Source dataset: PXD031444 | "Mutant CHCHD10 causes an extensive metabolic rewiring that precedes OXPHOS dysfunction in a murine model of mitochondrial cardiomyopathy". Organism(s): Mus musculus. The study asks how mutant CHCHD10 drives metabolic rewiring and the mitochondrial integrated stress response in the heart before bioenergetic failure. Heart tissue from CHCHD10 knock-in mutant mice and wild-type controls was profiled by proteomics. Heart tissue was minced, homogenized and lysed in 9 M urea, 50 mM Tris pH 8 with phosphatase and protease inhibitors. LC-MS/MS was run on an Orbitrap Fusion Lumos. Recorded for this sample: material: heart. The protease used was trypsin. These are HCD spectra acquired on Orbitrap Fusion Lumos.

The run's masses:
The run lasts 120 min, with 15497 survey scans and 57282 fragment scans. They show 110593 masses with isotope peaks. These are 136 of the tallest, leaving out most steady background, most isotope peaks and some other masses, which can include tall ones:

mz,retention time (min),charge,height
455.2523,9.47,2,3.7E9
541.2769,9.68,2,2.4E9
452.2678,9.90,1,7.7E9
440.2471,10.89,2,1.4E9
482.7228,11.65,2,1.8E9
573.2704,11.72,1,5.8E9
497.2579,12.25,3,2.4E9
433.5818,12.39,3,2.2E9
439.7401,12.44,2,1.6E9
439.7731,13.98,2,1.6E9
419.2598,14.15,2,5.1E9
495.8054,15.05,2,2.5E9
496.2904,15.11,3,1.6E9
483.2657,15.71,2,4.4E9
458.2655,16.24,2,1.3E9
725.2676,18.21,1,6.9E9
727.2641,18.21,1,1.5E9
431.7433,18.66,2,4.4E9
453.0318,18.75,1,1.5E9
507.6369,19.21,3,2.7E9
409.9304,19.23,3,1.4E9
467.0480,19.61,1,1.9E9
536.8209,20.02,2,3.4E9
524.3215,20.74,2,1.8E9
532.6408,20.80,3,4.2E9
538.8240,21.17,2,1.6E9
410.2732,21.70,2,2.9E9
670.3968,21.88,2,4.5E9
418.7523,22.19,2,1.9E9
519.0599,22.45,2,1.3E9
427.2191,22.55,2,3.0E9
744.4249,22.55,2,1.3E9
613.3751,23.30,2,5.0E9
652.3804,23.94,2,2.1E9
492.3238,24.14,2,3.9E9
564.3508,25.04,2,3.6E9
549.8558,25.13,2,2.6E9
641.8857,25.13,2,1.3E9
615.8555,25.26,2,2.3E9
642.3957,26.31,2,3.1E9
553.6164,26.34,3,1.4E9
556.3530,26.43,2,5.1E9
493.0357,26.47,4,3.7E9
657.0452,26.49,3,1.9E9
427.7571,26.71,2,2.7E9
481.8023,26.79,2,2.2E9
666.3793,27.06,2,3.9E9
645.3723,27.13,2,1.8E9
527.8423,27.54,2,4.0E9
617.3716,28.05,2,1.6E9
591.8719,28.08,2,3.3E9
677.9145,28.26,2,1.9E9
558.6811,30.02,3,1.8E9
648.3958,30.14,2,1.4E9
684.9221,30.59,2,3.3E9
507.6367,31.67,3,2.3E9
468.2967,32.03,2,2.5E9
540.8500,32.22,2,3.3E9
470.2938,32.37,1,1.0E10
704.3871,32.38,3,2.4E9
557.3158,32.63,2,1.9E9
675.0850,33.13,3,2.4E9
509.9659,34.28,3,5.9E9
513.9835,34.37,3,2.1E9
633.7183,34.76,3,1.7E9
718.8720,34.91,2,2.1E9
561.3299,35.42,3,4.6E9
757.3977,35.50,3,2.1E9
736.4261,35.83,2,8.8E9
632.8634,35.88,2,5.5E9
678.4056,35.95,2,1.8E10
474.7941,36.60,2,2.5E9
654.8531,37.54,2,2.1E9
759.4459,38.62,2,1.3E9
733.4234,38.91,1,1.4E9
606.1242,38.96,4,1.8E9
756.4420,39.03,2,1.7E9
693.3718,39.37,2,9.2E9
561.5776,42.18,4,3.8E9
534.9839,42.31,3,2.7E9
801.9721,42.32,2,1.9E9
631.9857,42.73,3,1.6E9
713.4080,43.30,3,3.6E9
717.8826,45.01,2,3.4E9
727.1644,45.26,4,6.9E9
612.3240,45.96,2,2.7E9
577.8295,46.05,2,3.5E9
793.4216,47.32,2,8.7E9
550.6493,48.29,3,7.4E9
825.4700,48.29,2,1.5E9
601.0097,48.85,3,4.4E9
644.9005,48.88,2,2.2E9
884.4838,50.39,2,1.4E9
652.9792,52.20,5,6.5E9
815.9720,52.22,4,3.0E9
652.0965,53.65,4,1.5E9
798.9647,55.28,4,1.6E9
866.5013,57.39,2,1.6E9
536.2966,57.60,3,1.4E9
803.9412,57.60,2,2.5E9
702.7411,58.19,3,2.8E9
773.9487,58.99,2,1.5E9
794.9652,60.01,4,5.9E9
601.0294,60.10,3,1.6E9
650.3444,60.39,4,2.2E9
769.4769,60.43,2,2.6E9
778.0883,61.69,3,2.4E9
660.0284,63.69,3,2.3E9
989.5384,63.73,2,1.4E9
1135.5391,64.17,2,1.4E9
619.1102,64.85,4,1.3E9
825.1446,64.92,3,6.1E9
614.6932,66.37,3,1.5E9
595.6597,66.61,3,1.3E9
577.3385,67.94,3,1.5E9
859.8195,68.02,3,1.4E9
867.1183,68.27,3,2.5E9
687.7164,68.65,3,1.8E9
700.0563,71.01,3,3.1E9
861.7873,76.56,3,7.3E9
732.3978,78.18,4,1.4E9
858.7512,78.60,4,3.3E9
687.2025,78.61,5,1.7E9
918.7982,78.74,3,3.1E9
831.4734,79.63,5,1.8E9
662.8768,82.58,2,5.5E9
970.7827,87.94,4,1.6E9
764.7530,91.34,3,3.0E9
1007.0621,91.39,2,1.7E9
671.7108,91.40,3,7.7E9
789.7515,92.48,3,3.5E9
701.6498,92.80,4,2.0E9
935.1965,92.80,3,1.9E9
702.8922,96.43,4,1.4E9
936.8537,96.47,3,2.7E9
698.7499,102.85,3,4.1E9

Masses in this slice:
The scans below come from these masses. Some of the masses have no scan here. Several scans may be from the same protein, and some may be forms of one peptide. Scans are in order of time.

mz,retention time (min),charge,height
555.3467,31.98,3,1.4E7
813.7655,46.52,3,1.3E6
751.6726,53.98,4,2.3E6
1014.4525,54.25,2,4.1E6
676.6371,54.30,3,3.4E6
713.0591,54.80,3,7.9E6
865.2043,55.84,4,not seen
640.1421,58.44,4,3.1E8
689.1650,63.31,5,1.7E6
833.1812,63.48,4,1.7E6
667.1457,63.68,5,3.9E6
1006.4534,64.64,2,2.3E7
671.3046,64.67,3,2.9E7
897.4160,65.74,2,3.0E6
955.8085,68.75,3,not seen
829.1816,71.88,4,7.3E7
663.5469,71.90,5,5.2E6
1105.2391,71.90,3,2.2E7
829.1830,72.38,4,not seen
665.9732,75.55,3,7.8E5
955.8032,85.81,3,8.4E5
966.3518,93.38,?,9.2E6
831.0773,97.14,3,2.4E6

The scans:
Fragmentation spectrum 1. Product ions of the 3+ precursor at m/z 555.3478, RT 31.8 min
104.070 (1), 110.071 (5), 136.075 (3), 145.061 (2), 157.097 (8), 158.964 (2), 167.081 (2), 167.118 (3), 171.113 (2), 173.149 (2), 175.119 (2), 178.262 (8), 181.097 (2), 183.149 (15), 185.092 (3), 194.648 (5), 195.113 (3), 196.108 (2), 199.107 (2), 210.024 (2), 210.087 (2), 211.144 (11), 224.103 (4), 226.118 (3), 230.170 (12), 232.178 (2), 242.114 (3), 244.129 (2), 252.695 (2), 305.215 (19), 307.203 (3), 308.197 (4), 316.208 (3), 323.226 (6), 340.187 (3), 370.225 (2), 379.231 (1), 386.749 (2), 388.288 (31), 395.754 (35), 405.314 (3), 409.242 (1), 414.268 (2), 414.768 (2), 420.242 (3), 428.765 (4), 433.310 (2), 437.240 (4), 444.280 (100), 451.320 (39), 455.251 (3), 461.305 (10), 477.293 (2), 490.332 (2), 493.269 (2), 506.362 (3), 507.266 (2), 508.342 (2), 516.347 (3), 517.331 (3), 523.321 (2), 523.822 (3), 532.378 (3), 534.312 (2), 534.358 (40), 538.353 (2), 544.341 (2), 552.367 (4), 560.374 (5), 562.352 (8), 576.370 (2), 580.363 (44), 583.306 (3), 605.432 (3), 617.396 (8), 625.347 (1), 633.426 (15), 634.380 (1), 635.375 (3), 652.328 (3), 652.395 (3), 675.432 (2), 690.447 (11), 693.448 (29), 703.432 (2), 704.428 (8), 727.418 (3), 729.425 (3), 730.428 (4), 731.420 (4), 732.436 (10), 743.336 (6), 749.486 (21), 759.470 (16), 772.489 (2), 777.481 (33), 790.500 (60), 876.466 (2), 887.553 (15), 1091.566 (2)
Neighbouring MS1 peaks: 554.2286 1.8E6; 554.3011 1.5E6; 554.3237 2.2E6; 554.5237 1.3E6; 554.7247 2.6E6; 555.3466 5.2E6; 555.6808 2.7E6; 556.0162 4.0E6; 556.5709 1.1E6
Ranked matches:
#1 TK[+304.2071]VGSPPLEK[+304.2071], 99%
Peaks accounted for: 451.320 -> y1, 580.363 -> y2, 693.448 -> y3, 790.500 -> y4, 395.754 -> y4++, 887.553 -> y5, 444.280 -> y5++, 534.358 -> b2, 633.426 -> b3, 690.447 -> b4, 777.481 -> b5, 433.310 -> y1-H2O, 562.352 -> y2-H2O, 675.432 -> y3-H2O, 772.489 -> y4-H2O, 386.749 -> y4-H2O++, 516.347 -> b2-H2O, 517.331 -> b2-NH3, 759.470 -> b5-H2O, 428.765 -> b6-H2O++, 477.293 -> b7-H2O++, 506.362 -> a2, 605.432 -> a3, 749.486 -> a5, 145.061 -> int. GS, 157.097 -> int. VG, 167.081 -> int. SP-H2O, 167.118 -> int. PP-CO, 183.149 -> int. PL-CO, 185.092 -> int. SP, 195.113 -> int. PP, 211.144 -> int. PL, 224.103 -> int. GSP-H2O, 226.118 -> int. VGS-H2O, 242.114 -> int. GSP, 244.129 -> int. VGS, 308.197 -> int. PPL, 340.187 -> int. PLE, 437.240 -> int. PPLE, 532.378 -> int. K[+304.2071]V, 305.215 -> whole tag

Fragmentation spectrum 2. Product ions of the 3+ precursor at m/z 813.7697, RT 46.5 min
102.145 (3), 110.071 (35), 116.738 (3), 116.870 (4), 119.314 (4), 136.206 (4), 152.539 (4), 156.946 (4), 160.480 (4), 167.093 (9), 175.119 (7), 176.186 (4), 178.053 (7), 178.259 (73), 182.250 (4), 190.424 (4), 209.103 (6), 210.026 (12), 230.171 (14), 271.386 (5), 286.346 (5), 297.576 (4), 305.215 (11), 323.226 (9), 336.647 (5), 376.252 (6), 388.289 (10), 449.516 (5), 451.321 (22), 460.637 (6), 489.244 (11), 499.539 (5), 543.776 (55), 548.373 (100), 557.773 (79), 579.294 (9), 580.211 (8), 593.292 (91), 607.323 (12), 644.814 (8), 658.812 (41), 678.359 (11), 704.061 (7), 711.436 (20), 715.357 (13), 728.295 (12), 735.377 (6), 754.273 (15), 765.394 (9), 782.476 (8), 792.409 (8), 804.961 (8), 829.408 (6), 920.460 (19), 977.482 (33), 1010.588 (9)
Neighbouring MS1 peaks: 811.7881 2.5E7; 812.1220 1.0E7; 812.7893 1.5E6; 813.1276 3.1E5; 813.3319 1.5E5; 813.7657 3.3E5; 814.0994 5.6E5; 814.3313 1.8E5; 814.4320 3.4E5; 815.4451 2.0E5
Ranked matches:
#1 [+304.2071]-AC[+57.0215]AAGGQGHAMIVEAYPK[+304.2071], 99%
Peaks accounted for: 451.321 -> y1, 548.373 -> y2, 711.436 -> y3, 782.476 -> y4, 1010.588 -> y6, 376.252 -> b1, 607.323 -> b3, 678.359 -> b4, 735.377 -> b5, 792.409 -> b6, 920.460 -> b7, 977.482 -> b8, 557.773 -> b9++, 593.292 -> b10++, 658.812 -> b11++, 715.357 -> b12++, 829.408 -> b14++, 209.103 -> int. HA, 110.071 -> Imm-H, 305.215 -> whole tag

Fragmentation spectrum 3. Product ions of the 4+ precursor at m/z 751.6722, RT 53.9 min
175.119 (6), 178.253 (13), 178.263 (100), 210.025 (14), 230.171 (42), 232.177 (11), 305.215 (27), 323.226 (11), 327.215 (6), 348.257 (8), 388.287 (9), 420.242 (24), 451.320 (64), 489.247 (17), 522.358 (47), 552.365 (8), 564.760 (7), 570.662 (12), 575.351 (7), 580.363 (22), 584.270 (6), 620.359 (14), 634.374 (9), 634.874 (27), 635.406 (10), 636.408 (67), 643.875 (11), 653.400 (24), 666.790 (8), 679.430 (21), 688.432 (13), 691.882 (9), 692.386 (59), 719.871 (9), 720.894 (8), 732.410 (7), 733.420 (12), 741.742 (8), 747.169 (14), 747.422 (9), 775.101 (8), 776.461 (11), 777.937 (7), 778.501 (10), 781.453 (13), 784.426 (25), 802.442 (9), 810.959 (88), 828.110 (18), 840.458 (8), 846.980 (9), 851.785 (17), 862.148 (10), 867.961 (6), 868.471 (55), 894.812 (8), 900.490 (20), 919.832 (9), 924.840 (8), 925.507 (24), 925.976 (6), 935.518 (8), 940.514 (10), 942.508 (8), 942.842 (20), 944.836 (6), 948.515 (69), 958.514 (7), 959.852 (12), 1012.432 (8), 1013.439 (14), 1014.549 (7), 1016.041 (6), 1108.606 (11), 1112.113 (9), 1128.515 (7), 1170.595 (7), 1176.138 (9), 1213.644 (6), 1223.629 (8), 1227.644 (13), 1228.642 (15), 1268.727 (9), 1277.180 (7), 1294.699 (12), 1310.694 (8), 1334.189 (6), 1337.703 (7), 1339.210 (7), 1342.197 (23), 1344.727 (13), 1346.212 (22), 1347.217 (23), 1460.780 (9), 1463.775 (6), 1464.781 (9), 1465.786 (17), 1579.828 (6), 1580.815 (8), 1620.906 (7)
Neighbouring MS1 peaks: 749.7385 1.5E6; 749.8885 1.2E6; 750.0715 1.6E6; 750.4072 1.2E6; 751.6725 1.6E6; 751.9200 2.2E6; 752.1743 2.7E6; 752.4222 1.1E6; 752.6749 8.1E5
Ranked matches:
#1 [+304.2071]-DTVTK[+304.2071]DN[+0.9840]GIRPSSLEQMAK[+304.2071], 99%
Peaks accounted for: 451.320 -> y1, 522.358 -> y2, 653.400 -> y3, 781.453 -> y4, 1294.699 -> y9, 1620.906 -> y12, 810.959 -> y12++, 868.471 -> y13++, 925.976 -> y14++, 862.148 -> y18+++, 420.242 -> b1, 620.359 -> b3, 1268.727 -> b6, 634.874 -> b6++, 692.386 -> b7++, 720.894 -> b8++, 570.662 -> b10+++, 1112.113 -> b15++, 741.742 -> b15+++, 1176.138 -> b16++, 784.426 -> b16+++, 828.110 -> b17+++, 1277.180 -> b18++, 851.785 -> b18+++, 802.442 -> y12-NH3++, 846.980 -> b10-NH3++, 747.169 -> p-H2O++++, 747.422 -> p-NH3++++, 327.215 -> int. GIR, 305.215 -> whole tag

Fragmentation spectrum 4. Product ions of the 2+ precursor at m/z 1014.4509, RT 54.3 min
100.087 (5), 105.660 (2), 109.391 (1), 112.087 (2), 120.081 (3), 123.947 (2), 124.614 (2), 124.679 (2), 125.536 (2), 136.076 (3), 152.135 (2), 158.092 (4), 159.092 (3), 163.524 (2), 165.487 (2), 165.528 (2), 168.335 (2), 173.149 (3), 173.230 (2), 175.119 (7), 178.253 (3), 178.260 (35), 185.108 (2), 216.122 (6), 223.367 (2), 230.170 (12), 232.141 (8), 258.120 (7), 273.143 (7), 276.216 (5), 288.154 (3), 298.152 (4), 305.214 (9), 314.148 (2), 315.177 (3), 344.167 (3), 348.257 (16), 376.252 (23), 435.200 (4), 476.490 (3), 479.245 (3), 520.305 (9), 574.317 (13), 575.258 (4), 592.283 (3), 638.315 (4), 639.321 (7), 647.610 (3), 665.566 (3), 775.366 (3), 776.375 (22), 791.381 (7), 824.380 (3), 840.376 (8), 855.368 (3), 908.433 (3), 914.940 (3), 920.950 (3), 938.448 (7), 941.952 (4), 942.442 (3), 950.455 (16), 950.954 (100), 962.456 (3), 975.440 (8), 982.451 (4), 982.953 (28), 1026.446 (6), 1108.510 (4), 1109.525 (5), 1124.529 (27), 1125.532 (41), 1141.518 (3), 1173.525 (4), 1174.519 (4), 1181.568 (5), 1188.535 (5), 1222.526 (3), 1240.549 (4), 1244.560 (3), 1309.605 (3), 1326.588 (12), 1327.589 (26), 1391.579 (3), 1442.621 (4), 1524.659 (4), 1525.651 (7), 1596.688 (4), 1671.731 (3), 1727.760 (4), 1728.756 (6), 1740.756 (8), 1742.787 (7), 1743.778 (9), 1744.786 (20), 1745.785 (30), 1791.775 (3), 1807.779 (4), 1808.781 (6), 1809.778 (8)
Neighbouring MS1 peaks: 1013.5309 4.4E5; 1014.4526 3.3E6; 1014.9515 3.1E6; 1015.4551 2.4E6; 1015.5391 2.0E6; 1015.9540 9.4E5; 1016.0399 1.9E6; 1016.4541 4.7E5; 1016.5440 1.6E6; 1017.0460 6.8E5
Ranked matches:
#1 [+304.2071]-AM[+15.9949]DSDWFAQNYM[+15.9949]GR, 90%
Peaks accounted for: 175.119 -> y1, 232.141 -> y2, 855.368 -> y7, 1188.535 -> y9, 376.252 -> b1, 638.315 -> b3, 840.376 -> b5, 1026.446 -> b6, 1173.525 -> b7, 1244.560 -> b8, 158.092 -> y1-NH3, 315.177 -> y3-CH4SO, 592.283 -> y5-CH4SO, 791.381 -> y7-CH4SO, 938.448 -> y8-CH4SO, 1124.529 -> y9-CH4SO, 1326.588 -> y11-CH4SO, 574.317 -> b3-CH4SO, 776.375 -> b5-CH4SO, 962.456 -> b6-CH4SO, 1109.525 -> b7-CH4SO, 348.257 -> a1, 982.451 -> p-CH4SO++, 112.087 -> Imm-R-NH3, 120.081 -> Imm-F, 136.076 -> Imm-Y, 159.092 -> Imm-W, 305.214 -> whole tag, 1174.519 -> b7 isotope

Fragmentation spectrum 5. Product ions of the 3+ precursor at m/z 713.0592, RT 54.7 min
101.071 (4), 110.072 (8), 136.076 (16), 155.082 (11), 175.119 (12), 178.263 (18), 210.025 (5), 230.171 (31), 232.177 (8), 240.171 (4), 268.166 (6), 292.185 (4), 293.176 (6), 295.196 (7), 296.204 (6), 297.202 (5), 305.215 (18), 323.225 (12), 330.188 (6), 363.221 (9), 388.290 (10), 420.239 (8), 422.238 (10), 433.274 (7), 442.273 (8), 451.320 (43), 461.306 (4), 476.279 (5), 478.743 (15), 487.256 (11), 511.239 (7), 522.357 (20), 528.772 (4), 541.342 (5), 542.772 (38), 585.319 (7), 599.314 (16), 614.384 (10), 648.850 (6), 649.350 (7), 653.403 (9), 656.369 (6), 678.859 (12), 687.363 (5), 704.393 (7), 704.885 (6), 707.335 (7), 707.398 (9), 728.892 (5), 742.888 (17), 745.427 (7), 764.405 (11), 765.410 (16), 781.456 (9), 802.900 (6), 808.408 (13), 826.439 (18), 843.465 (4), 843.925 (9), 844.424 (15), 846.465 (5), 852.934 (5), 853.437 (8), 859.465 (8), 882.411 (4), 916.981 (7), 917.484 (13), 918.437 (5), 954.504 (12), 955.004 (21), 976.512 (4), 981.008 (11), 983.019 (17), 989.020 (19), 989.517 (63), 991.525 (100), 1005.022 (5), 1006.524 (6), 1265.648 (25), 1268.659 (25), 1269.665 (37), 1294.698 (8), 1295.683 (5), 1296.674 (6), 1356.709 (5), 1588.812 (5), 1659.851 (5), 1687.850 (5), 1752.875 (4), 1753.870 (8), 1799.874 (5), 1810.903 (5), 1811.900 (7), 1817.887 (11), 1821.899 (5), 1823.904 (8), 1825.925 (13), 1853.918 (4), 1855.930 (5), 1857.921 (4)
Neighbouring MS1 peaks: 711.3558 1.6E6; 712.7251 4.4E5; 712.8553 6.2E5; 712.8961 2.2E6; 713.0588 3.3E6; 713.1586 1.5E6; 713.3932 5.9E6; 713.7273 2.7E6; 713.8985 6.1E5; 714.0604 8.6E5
Compared with scan 3, the neutral mass is about 866.50 Da lighter. The peaks in common include that scan's b1, y1, y2, y3, y4 and y9. Moved by the same mass, divided by the ion's charge: scan 3's b15++ to 678.859 (b10++ here), b16++ to 742.888 (b11++ here), b18++ to 843.925 (b13++ here).
Ranked matches:
#1 [+304.2071]-DN[-17.0265]GIRPSSLEQMAK[+304.2071], 70%
Peaks accounted for: 451.320 -> y1, 522.357 -> y2, 653.403 -> y3, 781.456 -> y4, 1294.698 -> y9, 859.465 -> y13++, 420.239 -> b1, 687.363 -> b4, 843.465 -> b5, 422.238 -> b5++, 1356.709 -> b10, 678.859 -> b10++, 742.888 -> b11++, 808.408 -> b12++, 843.925 -> b13++, 826.439 -> b5-NH3, 101.071 -> Imm-Q, 305.215 -> whole tag, 844.424 -> b13++ isotope

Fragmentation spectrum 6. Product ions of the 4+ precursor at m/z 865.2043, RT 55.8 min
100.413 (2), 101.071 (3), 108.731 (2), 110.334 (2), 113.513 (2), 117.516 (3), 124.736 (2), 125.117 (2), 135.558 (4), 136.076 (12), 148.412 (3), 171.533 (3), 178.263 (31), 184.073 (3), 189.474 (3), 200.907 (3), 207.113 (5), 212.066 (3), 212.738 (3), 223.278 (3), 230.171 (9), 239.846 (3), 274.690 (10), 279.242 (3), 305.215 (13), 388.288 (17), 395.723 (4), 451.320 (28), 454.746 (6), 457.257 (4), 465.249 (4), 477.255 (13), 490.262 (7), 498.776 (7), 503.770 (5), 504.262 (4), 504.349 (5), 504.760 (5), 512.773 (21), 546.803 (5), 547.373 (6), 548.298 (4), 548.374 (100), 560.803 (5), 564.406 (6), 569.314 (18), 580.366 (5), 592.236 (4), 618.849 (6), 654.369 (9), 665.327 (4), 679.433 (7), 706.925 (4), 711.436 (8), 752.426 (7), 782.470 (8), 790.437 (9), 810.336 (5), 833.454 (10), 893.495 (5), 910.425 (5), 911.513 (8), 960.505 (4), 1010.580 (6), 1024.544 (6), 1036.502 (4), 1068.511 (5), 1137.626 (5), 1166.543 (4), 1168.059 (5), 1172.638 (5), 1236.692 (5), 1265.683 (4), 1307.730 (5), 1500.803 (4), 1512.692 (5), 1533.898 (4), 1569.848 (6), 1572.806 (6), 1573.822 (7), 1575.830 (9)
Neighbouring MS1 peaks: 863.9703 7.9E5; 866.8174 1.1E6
Against scan 2, the neutral mass is about 1018.50 Da heavier. Recurring here: scan 2's y1, y2, y3, y4 and y6. Shifted by that mass, divided by the ion's charge: scan 2's b11++ to 1168.059 (b21++ here).
Ranked matches:
#1 [+304.2071]-KDGGQYALVAAC[+57.0215]AAGGQGHAM[+15.9949]IVEAYPK[+304.2071], 65%
#2 K[+304.2071]DGGQYALVAAC[+57.0215]AAGGQGHAM[+15.9949]IVEAYPK[+304.2071], 30%
Positional isomers that this scan does not fully resolve.
Peaks accounted for (best match): 451.320 -> y1, 548.374 -> y2, 274.690 -> y2++, 711.436 -> y3, 782.470 -> y4, 911.513 -> y5, 1010.580 -> y6, 960.505 -> y16++, 790.437 -> b5, 395.723 -> b5++, 477.255 -> b6++, 1024.544 -> b7, 512.773 -> b7++, 1137.626 -> b8, 569.314 -> b8++, 1236.692 -> b9, 618.849 -> b9++, 1307.730 -> b10, 654.369 -> b10++, 1168.059 -> b21++, 503.770 -> b7-H2O++, 504.262 -> b7-NH3++, 560.803 -> b8-NH3++, 101.071 -> Imm-Q, 136.076 -> Imm-Y, 305.215 -> whole tag, 504.760 -> b7-NH3++ isotope

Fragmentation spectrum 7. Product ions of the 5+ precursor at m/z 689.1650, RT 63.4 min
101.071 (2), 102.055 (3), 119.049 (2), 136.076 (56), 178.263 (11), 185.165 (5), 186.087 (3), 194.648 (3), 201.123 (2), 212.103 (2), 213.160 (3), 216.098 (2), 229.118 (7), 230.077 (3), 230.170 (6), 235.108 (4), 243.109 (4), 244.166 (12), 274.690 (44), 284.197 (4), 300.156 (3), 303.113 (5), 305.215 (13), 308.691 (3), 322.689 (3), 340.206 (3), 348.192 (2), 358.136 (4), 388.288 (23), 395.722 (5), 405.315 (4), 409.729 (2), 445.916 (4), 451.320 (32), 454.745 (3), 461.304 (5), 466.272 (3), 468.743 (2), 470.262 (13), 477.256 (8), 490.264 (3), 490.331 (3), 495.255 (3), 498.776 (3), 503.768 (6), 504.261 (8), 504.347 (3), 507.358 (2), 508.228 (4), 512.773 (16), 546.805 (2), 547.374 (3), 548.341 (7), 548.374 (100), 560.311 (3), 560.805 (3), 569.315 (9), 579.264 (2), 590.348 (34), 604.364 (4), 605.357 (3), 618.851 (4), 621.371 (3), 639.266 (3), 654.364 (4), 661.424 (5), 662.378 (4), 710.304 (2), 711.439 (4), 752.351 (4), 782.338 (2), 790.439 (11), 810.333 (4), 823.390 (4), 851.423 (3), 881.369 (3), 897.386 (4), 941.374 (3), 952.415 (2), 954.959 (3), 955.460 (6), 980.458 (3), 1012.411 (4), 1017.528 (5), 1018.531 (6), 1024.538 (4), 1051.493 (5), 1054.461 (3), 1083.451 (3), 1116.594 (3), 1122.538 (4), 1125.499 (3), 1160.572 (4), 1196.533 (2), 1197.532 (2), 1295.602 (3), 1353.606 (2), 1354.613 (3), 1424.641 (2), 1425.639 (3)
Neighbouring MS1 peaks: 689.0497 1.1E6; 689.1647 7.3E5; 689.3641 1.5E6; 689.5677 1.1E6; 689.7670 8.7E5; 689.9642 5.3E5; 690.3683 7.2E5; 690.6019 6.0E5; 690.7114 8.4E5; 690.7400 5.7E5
Against scan 2, this peptide measures about 1002.50 Da heavier. Shared peaks include that scan's y1, y2 and y3.
Ranked matches:
#1 [+304.2071]-KDGGQYALVAAC[+57.0215]AAGGQGHAMIVEAYPK[+304.2071], 80%
#2 K[+304.2071]DGGQYALVAAC[+57.0215]AAGGQGHAMIVEAYPK[+304.2071], 10%
Positional isomers that this scan does not fully resolve.
Peaks accounted for (best match): 451.320 -> y1, 548.374 -> y2, 274.690 -> y2++, 711.439 -> y3, 548.341 -> b2, 605.357 -> b3, 662.378 -> b4, 790.439 -> b5, 395.722 -> b5++, 477.256 -> b6++, 1024.538 -> b7, 512.773 -> b7++, 569.315 -> b8++, 618.851 -> b9++, 654.364 -> b10++, 322.689 -> b4-H2O++, 468.743 -> b6-NH3++, 503.768 -> b7-H2O++, 504.261 -> b7-NH3++, 560.311 -> b8-H2O++, 560.805 -> b8-NH3++, 405.315 -> a1, 185.165 -> int. LV-CO, 186.087 -> int. GQ, 201.123 -> int. VE-CO, 213.160 -> int. LV, 229.118 -> int. VE, 230.077 -> int. DGG, 235.108 -> int. YA, 243.109 -> int. GGQ, 284.197 -> int. ALV, 300.156 -> int. VEA, 303.113 -> int. AAC[+57.0215], 348.192 -> int. YAL, 358.136 -> int. DGGQ, 101.071 -> Imm-Q, 102.055 -> Imm-E, 136.076 -> Imm-Y, 305.215 -> whole tag

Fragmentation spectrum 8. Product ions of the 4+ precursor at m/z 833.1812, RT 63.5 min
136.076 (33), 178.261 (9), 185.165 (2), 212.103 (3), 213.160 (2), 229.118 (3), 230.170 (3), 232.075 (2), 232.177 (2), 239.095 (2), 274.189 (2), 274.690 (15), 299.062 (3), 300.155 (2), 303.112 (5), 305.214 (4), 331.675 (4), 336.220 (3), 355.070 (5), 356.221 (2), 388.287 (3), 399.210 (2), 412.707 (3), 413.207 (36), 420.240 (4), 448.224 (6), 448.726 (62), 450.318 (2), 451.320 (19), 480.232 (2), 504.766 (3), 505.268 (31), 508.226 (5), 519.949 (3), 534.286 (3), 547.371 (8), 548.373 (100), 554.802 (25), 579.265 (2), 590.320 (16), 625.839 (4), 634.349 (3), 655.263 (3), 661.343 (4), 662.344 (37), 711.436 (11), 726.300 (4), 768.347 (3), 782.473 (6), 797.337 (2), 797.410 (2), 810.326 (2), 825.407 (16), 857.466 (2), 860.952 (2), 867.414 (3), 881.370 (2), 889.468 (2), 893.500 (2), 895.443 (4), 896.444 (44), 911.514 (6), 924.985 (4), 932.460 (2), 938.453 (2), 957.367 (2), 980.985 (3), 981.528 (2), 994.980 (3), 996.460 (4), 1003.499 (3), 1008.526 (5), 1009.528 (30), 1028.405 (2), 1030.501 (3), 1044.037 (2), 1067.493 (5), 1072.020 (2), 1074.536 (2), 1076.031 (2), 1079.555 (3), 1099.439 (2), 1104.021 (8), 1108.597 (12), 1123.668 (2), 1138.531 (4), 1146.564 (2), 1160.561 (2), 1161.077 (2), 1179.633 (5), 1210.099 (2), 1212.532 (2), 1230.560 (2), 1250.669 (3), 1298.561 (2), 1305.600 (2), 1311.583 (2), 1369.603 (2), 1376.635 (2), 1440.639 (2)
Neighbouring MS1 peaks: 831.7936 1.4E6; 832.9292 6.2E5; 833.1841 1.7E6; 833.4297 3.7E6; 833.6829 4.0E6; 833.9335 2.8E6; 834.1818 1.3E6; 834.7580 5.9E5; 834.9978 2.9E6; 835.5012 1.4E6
Compared with scan 2, this peptide measures about 890.41 Da heavier. Recurring here: scan 2's y1, y2, y3 and y4. Moved by the same mass, divided by the ion's charge: that scan's b11++ to 1104.021 (b20++ here), b12++ to 1160.561 (b21++ here).
Ranked matches:
#1 [+304.2071]-DGGQYALVAAC[+57.0215]AAGGQGHAM[+15.9949]IVEAYPK[+304.2071], 99%
Peaks accounted for: 451.320 -> y1, 548.373 -> y2, 274.690 -> y2++, 711.436 -> y3, 356.221 -> y3++, 782.473 -> y4, 911.514 -> y5, 1123.668 -> y7, 860.952 -> y13++, 889.468 -> y14++, 924.985 -> y15++, 1076.031 -> y18++, 420.240 -> b1, 534.286 -> b3, 662.344 -> b4, 825.407 -> b5, 896.444 -> b6, 1009.528 -> b7, 1108.597 -> b8, 1179.633 -> b9, 1250.669 -> b10, 994.980 -> b18++, 1030.501 -> b19++, 1104.021 -> b20++, 1160.561 -> b21++, 1210.099 -> b22++, 893.500 -> y5-H2O, 857.466 -> y14-CH4SO++, 1044.037 -> y18-CH4SO++, 634.349 -> a4, 797.410 -> a5, 981.528 -> a7, 185.165 -> int. LV-CO, 213.160 -> int. LV, 229.118 -> int. VE, 232.075 -> int. AC[+57.0215], 300.155 -> int. VEA, 303.112 -> int. AAC[+57.0215], 136.076 -> Imm-Y, 305.214 -> whole tag

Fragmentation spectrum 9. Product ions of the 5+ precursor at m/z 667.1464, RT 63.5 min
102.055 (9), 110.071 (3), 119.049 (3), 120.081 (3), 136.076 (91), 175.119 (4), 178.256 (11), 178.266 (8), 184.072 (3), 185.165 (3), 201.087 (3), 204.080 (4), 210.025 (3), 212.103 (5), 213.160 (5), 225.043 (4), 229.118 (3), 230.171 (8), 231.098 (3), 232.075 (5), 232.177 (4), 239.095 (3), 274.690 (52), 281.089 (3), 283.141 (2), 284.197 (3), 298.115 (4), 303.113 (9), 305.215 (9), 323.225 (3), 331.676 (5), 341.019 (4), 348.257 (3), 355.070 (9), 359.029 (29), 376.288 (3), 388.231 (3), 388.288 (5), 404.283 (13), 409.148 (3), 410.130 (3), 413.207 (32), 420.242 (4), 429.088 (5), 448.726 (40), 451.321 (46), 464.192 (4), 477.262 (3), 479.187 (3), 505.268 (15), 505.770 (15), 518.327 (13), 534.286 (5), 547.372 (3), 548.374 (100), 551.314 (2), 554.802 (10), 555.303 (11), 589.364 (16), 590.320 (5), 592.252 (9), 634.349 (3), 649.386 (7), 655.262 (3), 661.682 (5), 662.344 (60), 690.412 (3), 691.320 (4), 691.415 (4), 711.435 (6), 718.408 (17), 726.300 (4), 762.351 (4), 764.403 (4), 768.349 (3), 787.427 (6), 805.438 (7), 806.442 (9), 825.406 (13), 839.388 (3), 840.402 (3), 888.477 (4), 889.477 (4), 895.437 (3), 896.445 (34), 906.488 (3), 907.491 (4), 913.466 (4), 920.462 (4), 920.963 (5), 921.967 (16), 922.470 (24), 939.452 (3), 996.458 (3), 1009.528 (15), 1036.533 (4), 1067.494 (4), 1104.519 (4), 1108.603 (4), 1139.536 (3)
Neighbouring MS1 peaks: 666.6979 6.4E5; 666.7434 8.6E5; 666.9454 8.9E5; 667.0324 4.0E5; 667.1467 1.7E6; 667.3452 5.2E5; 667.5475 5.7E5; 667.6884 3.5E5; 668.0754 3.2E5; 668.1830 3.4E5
Ranked matches:
#1 [+304.2071]-DGGQYALVAAC[+57.0215]AAGGQGHAM[+15.9949]IVEAYPK[+304.2071] via the M+2 peak, 95%
Peaks accounted for: 451.321 -> y1, 548.374 -> y2, 274.690 -> y2++, 711.435 -> y3, 555.303 -> y12+++, 420.242 -> b1, 477.262 -> b2, 534.286 -> b3, 662.344 -> b4, 825.406 -> b5, 896.445 -> b6, 1009.528 -> b7, 1108.603 -> b8, 634.349 -> a4, 185.165 -> int. LV-CO, 201.087 -> int. EA, 204.080 -> int. AC[+57.0215]-CO, 213.160 -> int. LV, 229.118 -> int. VE, 232.075 -> int. AC[+57.0215], 284.197 -> int. ALV, 303.113 -> int. AAC[+57.0215], 102.055 -> Imm-E, 110.071 -> Imm-H, 136.076 -> Imm-Y, 305.215 -> whole tag

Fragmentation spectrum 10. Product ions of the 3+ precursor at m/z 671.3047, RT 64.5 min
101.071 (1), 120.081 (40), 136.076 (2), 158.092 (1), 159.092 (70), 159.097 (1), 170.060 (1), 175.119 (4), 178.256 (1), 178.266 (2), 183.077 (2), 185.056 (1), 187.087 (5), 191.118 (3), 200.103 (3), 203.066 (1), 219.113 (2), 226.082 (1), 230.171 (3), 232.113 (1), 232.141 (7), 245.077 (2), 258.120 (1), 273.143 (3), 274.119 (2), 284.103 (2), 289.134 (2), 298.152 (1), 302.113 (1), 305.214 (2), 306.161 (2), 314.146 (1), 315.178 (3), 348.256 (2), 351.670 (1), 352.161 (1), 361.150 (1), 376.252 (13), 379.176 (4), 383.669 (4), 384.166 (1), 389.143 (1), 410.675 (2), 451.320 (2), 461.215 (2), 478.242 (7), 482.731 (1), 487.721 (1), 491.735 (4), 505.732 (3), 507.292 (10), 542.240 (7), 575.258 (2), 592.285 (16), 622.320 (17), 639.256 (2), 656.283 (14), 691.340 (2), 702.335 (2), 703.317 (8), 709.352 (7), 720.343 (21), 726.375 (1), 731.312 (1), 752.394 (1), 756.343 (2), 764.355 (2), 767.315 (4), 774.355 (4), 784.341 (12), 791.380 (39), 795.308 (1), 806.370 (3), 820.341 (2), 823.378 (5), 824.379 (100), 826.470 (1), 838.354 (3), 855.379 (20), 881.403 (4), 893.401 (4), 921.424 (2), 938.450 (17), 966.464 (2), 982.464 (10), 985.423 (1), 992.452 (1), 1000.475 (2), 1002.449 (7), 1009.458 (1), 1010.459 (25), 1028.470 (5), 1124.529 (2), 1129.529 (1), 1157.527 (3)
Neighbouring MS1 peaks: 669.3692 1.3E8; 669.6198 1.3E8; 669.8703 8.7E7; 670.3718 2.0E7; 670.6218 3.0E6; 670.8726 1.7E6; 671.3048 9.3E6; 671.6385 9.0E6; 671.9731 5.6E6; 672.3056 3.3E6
Compared with scan 4, the neutral mass is about 15.99 Da lighter. The peaks in common include that scan's b1, y1, y2 and y7. Shifted by that mass: that scan's b3 to 622.320, b5 to 824.379, b6 to 1010.459, b7 to 1157.527.
Ranked matches:
#1 [+304.2071]-AMDSDWFAQNYM[+15.9949]GR, 99%
Peaks accounted for: 175.119 -> y1, 232.141 -> y2, 379.176 -> y3, 542.240 -> y4, 656.283 -> y5, 784.341 -> y6, 855.379 -> y7, 1002.449 -> y8, 376.252 -> b1, 507.292 -> b2, 622.320 -> b3, 709.352 -> b4, 824.379 -> b5, 1010.459 -> b6, 1157.527 -> b7, 158.092 -> y1-NH3, 315.178 -> y3-CH4SO, 478.242 -> y4-CH4SO, 592.285 -> y5-CH4SO, 639.256 -> y5-NH3, 720.343 -> y6-CH4SO, 767.315 -> y6-NH3, 384.166 -> y6-NH3++, 791.380 -> y7-CH4SO, 838.354 -> y7-NH3, 938.450 -> y8-CH4SO, 985.423 -> y8-NH3, 1124.529 -> y9-CH4SO, 691.340 -> b4-H2O, 806.370 -> b5-H2O, 992.452 -> b6-H2O, 348.256 -> a1, 982.464 -> a6, 1129.529 -> a7, 185.056 -> int. DS-H2O, 191.118 -> int. FA-CO, 200.103 -> int. AQ, 203.066 -> int. DS, 219.113 -> int. FA, 274.119 -> int. DW-CO, 302.113 -> int. DW, 314.146 -> int. AQN, 389.143 -> int. SDW, 461.215 -> int. FAQN, 101.071 -> Imm-Q, 120.081 -> Imm-F, 136.076 -> Imm-Y, 159.092 -> Imm-W, 305.214 -> whole tag

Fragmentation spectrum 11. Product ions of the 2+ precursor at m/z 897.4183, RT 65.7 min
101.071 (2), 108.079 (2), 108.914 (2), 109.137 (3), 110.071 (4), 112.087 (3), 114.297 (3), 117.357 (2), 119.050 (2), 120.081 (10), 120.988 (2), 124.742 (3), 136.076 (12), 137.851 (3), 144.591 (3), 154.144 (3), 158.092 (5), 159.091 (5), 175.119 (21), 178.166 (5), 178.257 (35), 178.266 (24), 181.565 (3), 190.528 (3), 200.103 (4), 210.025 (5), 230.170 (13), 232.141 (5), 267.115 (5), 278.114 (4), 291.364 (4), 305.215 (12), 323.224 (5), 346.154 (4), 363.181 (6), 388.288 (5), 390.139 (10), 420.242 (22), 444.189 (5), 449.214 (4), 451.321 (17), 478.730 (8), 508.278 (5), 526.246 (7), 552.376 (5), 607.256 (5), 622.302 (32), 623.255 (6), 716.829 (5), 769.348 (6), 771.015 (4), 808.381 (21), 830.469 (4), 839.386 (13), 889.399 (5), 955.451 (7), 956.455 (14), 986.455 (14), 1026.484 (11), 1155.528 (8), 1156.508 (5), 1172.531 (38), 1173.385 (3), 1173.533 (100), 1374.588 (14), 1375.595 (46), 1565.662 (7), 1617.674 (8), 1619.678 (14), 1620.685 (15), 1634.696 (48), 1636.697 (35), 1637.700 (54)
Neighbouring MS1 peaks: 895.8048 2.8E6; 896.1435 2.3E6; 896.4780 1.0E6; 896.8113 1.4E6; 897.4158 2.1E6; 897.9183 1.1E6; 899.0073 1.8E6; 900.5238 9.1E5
Ranked matches:
#1 [+304.2071]-DSDWFAQNYMGR, 99%
Peaks accounted for: 175.119 -> y1, 232.141 -> y2, 363.181 -> y3, 526.246 -> y4, 839.386 -> y7, 986.455 -> y8, 1172.531 -> y9, 1374.588 -> y11, 420.242 -> b1, 622.302 -> b3, 808.381 -> b4, 955.451 -> b5, 1026.484 -> b6, 158.092 -> y1-NH3, 346.154 -> y3-NH3, 101.071 -> Imm-Q, 112.087 -> Imm-R-NH3, 120.081 -> Imm-F, 136.076 -> Imm-Y, 159.091 -> Imm-W, 305.215 -> whole tag

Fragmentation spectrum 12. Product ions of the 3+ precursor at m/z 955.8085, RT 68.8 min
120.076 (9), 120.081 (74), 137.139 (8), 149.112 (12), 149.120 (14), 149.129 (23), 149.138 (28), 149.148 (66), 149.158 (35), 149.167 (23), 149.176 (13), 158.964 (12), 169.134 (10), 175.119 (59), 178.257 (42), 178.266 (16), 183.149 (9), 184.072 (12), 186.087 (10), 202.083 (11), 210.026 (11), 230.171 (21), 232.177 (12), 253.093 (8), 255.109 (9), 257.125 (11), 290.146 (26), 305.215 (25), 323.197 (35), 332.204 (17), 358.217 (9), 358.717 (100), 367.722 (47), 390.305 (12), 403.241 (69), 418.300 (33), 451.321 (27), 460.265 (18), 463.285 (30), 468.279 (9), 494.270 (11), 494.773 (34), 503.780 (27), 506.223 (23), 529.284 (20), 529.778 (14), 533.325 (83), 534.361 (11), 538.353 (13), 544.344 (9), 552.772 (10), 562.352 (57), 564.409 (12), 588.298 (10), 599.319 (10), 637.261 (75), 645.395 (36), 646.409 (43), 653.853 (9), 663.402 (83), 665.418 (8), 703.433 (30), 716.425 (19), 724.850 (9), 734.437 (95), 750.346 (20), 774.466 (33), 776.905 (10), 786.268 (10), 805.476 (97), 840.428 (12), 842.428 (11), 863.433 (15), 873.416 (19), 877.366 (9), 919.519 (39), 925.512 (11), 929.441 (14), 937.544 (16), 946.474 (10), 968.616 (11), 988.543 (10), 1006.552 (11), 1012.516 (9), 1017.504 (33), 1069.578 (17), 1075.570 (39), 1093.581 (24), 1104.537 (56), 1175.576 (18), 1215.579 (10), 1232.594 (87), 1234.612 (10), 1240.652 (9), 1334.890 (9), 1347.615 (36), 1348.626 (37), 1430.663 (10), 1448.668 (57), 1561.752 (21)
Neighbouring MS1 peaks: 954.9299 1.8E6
Ranked matches:
#1 [+304.2071]-GTVTAANSSFLTDGASAM[+15.9949]LIMSEDR, 99%
Peaks accounted for: 175.119 -> y1, 290.146 -> y2, 506.223 -> y4, 637.261 -> y5, 750.346 -> y6, 863.433 -> y7, 463.285 -> b2, 562.352 -> b3, 663.402 -> b4, 734.437 -> b5, 805.476 -> b6, 919.519 -> b7, 1006.552 -> b8, 1093.581 -> b9, 1240.652 -> b10, 946.474 -> y8-CH4SO, 1017.504 -> y9-CH4SO, 1104.537 -> y10-CH4SO, 1175.576 -> y11-CH4SO, 1232.594 -> y12-CH4SO, 1347.615 -> y13-CH4SO, 1448.668 -> y14-CH4SO, 1561.752 -> y15-CH4SO, 544.344 -> b3-H2O, 645.395 -> b4-H2O, 716.425 -> b5-H2O, 988.543 -> b8-H2O, 1075.570 -> b9-H2O, 534.361 -> a3, 257.125 -> int. AAN, 358.217 -> int. LIM, 120.081 -> Imm-F, 305.215 -> whole tag, 1348.626 -> y13-CH4SO isotope

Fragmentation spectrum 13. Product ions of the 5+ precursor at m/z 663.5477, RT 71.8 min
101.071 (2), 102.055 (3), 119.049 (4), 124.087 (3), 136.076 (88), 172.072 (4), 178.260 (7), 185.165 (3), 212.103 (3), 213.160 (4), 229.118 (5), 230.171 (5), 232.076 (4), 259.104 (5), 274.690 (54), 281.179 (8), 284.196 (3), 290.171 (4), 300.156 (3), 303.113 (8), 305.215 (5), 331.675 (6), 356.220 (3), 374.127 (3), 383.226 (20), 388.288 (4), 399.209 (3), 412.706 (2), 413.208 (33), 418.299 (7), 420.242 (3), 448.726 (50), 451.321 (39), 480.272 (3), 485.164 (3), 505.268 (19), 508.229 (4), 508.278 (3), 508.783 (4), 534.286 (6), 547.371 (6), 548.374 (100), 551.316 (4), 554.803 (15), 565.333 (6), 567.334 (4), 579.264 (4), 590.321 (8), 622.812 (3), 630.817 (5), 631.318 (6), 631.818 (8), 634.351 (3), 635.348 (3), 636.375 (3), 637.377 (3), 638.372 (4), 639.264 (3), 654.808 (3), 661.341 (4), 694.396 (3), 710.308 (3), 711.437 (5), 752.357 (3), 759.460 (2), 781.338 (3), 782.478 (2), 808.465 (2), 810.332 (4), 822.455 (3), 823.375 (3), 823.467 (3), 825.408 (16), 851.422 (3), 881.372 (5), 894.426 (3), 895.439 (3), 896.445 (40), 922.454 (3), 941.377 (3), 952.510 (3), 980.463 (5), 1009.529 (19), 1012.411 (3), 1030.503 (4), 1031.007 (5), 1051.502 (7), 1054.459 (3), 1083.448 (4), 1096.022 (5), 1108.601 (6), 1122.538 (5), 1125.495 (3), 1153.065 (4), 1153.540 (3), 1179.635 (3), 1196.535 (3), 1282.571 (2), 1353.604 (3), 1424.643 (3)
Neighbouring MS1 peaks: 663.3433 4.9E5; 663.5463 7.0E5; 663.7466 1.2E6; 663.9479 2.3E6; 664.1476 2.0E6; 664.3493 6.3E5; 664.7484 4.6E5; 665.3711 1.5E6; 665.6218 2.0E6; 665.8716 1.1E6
Relative to scan 8, this peptide measures about 15.99 Da lighter. Shared peaks include that scan's b9, b19++, y1, y2, y2++, y3, y3++ and y4. Moved by the same mass, divided by the ion's charge: that scan's b20++ to 1096.022.
Ranked matches:
#1 [+304.2071]-DGGQYALVAAC[+57.0215]AAGGQGHAMIVEAYPK[+304.2071], 99%
Peaks accounted for: 451.321 -> y1, 548.374 -> y2, 274.690 -> y2++, 711.437 -> y3, 356.220 -> y3++, 782.478 -> y4, 952.510 -> y16++, 420.242 -> b1, 534.286 -> b3, 825.408 -> b5, 896.445 -> b6, 1009.529 -> b7, 1108.601 -> b8, 1179.635 -> b9, 1030.503 -> b19++, 1096.022 -> b20++, 383.226 -> y4-NH3++, 185.165 -> int. LV-CO, 213.160 -> int. LV, 229.118 -> int. VE, 232.076 -> int. AC[+57.0215], 284.196 -> int. ALV, 300.156 -> int. VEA, 303.113 -> int. AAC[+57.0215], 101.071 -> Imm-Q, 102.055 -> Imm-E, 136.076 -> Imm-Y, 305.215 -> whole tag, 1031.007 -> b19++ isotope

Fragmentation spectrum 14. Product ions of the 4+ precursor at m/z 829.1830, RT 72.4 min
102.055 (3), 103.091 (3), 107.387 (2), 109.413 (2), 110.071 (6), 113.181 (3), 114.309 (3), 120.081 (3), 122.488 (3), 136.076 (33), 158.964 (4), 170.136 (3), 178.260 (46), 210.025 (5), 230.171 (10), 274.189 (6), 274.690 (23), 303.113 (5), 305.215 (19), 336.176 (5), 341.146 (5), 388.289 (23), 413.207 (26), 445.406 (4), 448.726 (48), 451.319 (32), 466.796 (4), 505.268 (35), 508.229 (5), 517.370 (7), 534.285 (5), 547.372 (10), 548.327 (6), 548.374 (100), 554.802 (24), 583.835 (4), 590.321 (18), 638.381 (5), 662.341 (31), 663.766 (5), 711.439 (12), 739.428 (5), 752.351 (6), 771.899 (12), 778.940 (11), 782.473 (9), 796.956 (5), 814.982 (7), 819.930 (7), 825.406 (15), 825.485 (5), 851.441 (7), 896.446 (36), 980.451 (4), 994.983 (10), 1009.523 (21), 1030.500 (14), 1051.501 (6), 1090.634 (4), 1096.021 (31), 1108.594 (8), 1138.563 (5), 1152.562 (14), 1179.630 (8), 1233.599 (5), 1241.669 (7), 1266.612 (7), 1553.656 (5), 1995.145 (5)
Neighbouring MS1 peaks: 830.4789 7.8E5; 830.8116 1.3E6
Same neutral mass as scan 13, at another charge. Shared peaks include that scan's b9, b19++, b20++, y1, y2, y2++, y3 and y4.
Ranked matches:
#1 [+304.2071]-DGGQYALVAAC[+57.0215]AAGGQGHAMIVEAYPK[+304.2071], 99%
Peaks accounted for: 451.319 -> y1, 548.374 -> y2, 274.690 -> y2++, 711.439 -> y3, 782.473 -> y4, 534.285 -> b3, 662.341 -> b4, 825.406 -> b5, 896.446 -> b6, 1009.523 -> b7, 1108.594 -> b8, 1179.630 -> b9, 994.983 -> b18++, 1030.500 -> b19++, 1096.021 -> b20++, 1152.562 -> b21++, 1266.612 -> b23++, 303.113 -> int. AAC[+57.0215], 102.055 -> Imm-E, 110.071 -> Imm-H, 136.076 -> Imm-Y, 305.215 -> whole tag

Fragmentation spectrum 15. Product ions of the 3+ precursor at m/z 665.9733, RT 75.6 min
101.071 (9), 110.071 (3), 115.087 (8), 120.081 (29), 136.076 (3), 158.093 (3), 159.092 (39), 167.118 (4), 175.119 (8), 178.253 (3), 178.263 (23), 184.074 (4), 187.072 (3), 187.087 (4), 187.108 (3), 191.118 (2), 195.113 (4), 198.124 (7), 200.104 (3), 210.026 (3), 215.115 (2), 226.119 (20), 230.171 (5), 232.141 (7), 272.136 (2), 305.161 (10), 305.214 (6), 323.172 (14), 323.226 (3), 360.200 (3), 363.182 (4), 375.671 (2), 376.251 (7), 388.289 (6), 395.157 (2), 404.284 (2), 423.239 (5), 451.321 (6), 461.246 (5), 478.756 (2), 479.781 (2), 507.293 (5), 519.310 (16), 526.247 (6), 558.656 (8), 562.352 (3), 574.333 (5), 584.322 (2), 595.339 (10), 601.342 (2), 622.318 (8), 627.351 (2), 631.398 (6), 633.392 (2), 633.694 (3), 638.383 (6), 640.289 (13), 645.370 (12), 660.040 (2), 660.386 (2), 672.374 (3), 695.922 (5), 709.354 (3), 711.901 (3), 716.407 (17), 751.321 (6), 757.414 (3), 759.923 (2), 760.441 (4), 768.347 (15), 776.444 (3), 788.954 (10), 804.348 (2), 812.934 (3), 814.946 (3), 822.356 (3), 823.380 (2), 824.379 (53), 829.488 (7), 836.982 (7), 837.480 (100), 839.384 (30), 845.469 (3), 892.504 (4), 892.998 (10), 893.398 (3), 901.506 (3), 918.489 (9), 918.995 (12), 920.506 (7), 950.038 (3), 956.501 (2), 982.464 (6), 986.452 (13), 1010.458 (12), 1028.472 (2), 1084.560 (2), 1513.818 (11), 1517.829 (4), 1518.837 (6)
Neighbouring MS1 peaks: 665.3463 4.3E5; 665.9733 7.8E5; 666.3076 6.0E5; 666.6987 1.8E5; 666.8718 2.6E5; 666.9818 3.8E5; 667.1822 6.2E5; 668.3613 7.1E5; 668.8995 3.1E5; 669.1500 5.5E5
Compared with scan 10, the neutral mass is about 15.99 Da lighter. The peaks in common include that scan's b1, b2, b3, b4, b5, b6, y1 and y2. Moved by the same mass: scan 10's y3 to 363.182, y4 to 526.247, y5 to 640.289, y6 to 768.347, y7 to 839.384.
Ranked matches:
#1 [+304.2071]-AMDSDWFAQNYMGR, 99%
Peaks accounted for: 175.119 -> y1, 232.141 -> y2, 363.182 -> y3, 526.247 -> y4, 640.289 -> y5, 768.347 -> y6, 839.384 -> y7, 986.452 -> y8, 376.251 -> b1, 507.293 -> b2, 622.318 -> b3, 709.354 -> b4, 824.379 -> b5, 1010.458 -> b6, 158.093 -> y1-NH3, 215.115 -> y2-NH3, 751.321 -> y6-NH3, 822.356 -> y7-NH3, 982.464 -> a6, 101.071 -> Imm-Q, 120.081 -> Imm-F, 136.076 -> Imm-Y, 159.092 -> Imm-W, 305.214 -> whole tag

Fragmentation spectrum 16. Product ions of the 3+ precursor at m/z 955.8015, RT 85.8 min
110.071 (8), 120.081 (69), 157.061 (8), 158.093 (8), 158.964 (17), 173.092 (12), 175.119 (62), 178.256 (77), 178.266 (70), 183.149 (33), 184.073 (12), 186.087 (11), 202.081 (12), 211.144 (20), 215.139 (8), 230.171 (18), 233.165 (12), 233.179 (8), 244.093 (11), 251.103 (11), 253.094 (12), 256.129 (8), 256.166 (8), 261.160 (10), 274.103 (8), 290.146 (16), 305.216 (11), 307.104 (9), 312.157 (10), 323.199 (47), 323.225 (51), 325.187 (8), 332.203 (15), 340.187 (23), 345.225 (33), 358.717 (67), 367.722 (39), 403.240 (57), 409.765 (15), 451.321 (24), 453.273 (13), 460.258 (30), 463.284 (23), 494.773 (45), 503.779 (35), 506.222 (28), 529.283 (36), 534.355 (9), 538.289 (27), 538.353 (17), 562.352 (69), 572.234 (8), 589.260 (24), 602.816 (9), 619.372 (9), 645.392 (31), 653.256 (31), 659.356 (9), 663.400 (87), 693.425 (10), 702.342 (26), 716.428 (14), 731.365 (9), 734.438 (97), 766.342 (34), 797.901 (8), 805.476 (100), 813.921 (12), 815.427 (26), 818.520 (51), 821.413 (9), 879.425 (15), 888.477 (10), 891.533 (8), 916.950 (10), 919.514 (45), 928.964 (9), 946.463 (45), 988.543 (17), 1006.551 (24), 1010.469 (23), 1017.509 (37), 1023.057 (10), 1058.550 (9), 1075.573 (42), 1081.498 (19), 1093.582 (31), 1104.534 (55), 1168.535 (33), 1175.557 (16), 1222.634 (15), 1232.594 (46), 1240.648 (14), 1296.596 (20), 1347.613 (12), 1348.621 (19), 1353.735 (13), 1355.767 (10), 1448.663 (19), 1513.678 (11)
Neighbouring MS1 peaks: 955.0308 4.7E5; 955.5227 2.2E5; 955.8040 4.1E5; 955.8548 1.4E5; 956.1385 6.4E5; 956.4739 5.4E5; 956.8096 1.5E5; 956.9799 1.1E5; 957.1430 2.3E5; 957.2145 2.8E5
The same precursor as scan 12, but 17 min later. A modification may sit on another residue here, which would move the fragments between the two sites. The peaks in common include that scan's b6, b7, b8, b9, b10, y1, y2 and y4.
Ranked matches:
#1 [+304.2071]-GTVTAANSSFLTDGASAMLIM[+15.9949]SEDR, 99%
Peaks accounted for: 175.119 -> y1, 290.146 -> y2, 506.222 -> y4, 653.256 -> y5, 766.342 -> y6, 879.425 -> y7, 1010.469 -> y8, 1081.498 -> y9, 1168.535 -> y10, 1296.596 -> y12, 463.284 -> b2, 562.352 -> b3, 663.400 -> b4, 734.438 -> b5, 805.476 -> b6, 919.514 -> b7, 1006.551 -> b8, 1093.582 -> b9, 1240.648 -> b10, 1353.735 -> b11, 158.093 -> y1-NH3, 589.260 -> y5-CH4SO, 702.342 -> y6-CH4SO, 815.427 -> y7-CH4SO, 946.463 -> y8-CH4SO, 1017.509 -> y9-CH4SO, 1104.534 -> y10-CH4SO, 1232.594 -> y12-CH4SO, 1347.613 -> y13-CH4SO, 1448.663 -> y14-CH4SO, 645.392 -> b4-H2O, 716.428 -> b5-H2O, 988.543 -> b8-H2O, 1075.573 -> b9-H2O, 1222.634 -> b10-H2O, 534.355 -> a3, 244.093 -> int. DGA, 274.103 -> int. TDG, 120.081 -> Imm-F, 305.216 -> whole tag, 1348.621 -> y13-CH4SO isotope

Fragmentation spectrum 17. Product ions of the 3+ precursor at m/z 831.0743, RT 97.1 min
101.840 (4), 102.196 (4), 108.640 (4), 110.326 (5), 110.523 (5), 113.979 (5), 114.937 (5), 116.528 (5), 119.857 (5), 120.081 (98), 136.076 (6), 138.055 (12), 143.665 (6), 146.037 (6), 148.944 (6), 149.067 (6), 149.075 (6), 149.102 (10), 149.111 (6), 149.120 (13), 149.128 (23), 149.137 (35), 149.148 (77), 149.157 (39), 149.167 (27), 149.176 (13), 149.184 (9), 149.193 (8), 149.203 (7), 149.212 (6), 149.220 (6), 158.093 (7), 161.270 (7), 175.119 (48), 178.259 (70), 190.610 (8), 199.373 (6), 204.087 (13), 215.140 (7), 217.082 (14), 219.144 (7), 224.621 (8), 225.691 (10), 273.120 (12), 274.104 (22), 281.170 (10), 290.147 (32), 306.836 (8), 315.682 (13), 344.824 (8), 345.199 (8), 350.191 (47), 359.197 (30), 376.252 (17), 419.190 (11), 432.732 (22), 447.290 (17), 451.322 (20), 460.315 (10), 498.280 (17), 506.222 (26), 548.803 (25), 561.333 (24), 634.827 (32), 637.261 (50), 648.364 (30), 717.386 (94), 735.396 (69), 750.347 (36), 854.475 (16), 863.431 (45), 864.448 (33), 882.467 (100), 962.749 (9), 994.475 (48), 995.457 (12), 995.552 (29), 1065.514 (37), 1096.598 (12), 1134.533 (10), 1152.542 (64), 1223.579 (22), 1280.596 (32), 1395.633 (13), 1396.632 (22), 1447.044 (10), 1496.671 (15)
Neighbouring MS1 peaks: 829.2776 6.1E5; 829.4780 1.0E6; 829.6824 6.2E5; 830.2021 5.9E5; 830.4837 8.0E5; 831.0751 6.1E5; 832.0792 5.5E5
Relative to scan 16, the neutral mass is about 374.18 Da lighter. The peaks in common include that scan's y1, y2 and y4.
Ranked matches:
#1 [+304.2071]-AANSSFLTDGASAMLIMSEDR, 99%
Peaks accounted for: 175.119 -> y1, 290.147 -> y2, 419.190 -> y3, 506.222 -> y4, 637.261 -> y5, 750.347 -> y6, 863.431 -> y7, 994.475 -> y8, 1065.514 -> y9, 1152.542 -> y10, 1223.579 -> y11, 1280.596 -> y12, 1395.633 -> y13, 1496.671 -> y14, 376.252 -> b1, 447.290 -> b2, 561.333 -> b3, 648.364 -> b4, 735.396 -> b5, 882.467 -> b6, 995.552 -> b7, 1096.598 -> b8, 158.093 -> y1-NH3, 273.120 -> y2-NH3, 1134.533 -> y10-H2O, 717.386 -> b5-H2O, 864.448 -> b6-H2O, 854.475 -> a6, 215.140 -> int. LT, 217.082 -> int. TD, 274.104 -> int. TDG, 120.081 -> Imm-F, 1396.632 -> y13 isotope

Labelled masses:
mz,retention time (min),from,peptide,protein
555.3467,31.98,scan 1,TK[+304.2071]VGSPPLEK[+304.2071],Hadhb
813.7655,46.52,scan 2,[+304.2071]-AC[+57.0215]AAGGQGHAMIVEAYPK[+304.2071],Hadhb
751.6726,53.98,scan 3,[+304.2071]-DTVTK[+304.2071]DN[+0.9840]GIRPSSLEQMAK[+304.2071],Hadhb
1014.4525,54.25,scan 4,[+304.2071]-AM[+15.9949]DSDWFAQNYM[+15.9949]GR,Hadhb
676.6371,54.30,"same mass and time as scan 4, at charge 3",[+304.2071]-AM[+15.9949]DSDWFAQNYM[+15.9949]GR,Hadhb
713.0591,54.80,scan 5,[+304.2071]-DN[-17.0265]GIRPSSLEQMAK[+304.2071] (uncertain),"Hadhb, if the peptide is right"
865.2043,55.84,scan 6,[+304.2071]-KDGGQYALVAAC[+57.0215]AAGGQGHAM[+15.9949]IVEAYPK[+304.2071] (site uncertain),Hadhb
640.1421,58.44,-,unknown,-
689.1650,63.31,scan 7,[+304.2071]-KDGGQYALVAAC[+57.0215]AAGGQGHAMIVEAYPK[+304.2071] (site uncertain),Hadhb
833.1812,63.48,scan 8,[+304.2071]-DGGQYALVAAC[+57.0215]AAGGQGHAM[+15.9949]IVEAYPK[+304.2071],Hadhb
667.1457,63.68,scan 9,[+304.2071]-DGGQYALVAAC[+57.0215]AAGGQGHAM[+15.9949]IVEAYPK[+304.2071] via the M+2 peak,Hadhb
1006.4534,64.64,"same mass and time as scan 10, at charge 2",[+304.2071]-AMDSDWFAQNYM[+15.9949]GR,Hadhb
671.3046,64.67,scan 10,[+304.2071]-AMDSDWFAQNYM[+15.9949]GR,Hadhb
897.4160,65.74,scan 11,[+304.2071]-DSDWFAQNYMGR,Hadhb
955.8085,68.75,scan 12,[+304.2071]-GTVTAANSSFLTDGASAM[+15.9949]LIMSEDR,Hadhb
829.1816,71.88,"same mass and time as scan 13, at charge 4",[+304.2071]-DGGQYALVAAC[+57.0215]AAGGQGHAMIVEAYPK[+304.2071],Hadhb
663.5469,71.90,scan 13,[+304.2071]-DGGQYALVAAC[+57.0215]AAGGQGHAMIVEAYPK[+304.2071],Hadhb
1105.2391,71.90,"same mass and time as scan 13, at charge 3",[+304.2071]-DGGQYALVAAC[+57.0215]AAGGQGHAMIVEAYPK[+304.2071],Hadhb
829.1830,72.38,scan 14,[+304.2071]-DGGQYALVAAC[+57.0215]AAGGQGHAMIVEAYPK[+304.2071],Hadhb
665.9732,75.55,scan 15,[+304.2071]-AMDSDWFAQNYMGR,Hadhb
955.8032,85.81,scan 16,[+304.2071]-GTVTAANSSFLTDGASAMLIM[+15.9949]SEDR,Hadhb
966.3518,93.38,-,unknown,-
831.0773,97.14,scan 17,[+304.2071]-AANSSFLTDGASAMLIMSEDR,Hadhb

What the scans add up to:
- Scans 1, 2, 3, 4, 6, 7, 8, 9, 10, 11, 12, 13, 14, 15, 16 and 17: 9 peptides of Trifunctional enzyme subunit beta, mitochondrial (Hadhb, Q99JY0). These scans cover residues 274-292, 302-326, 393-406, 408-417 and 448-475 of its 475 residues. Scan 5 may belong here too.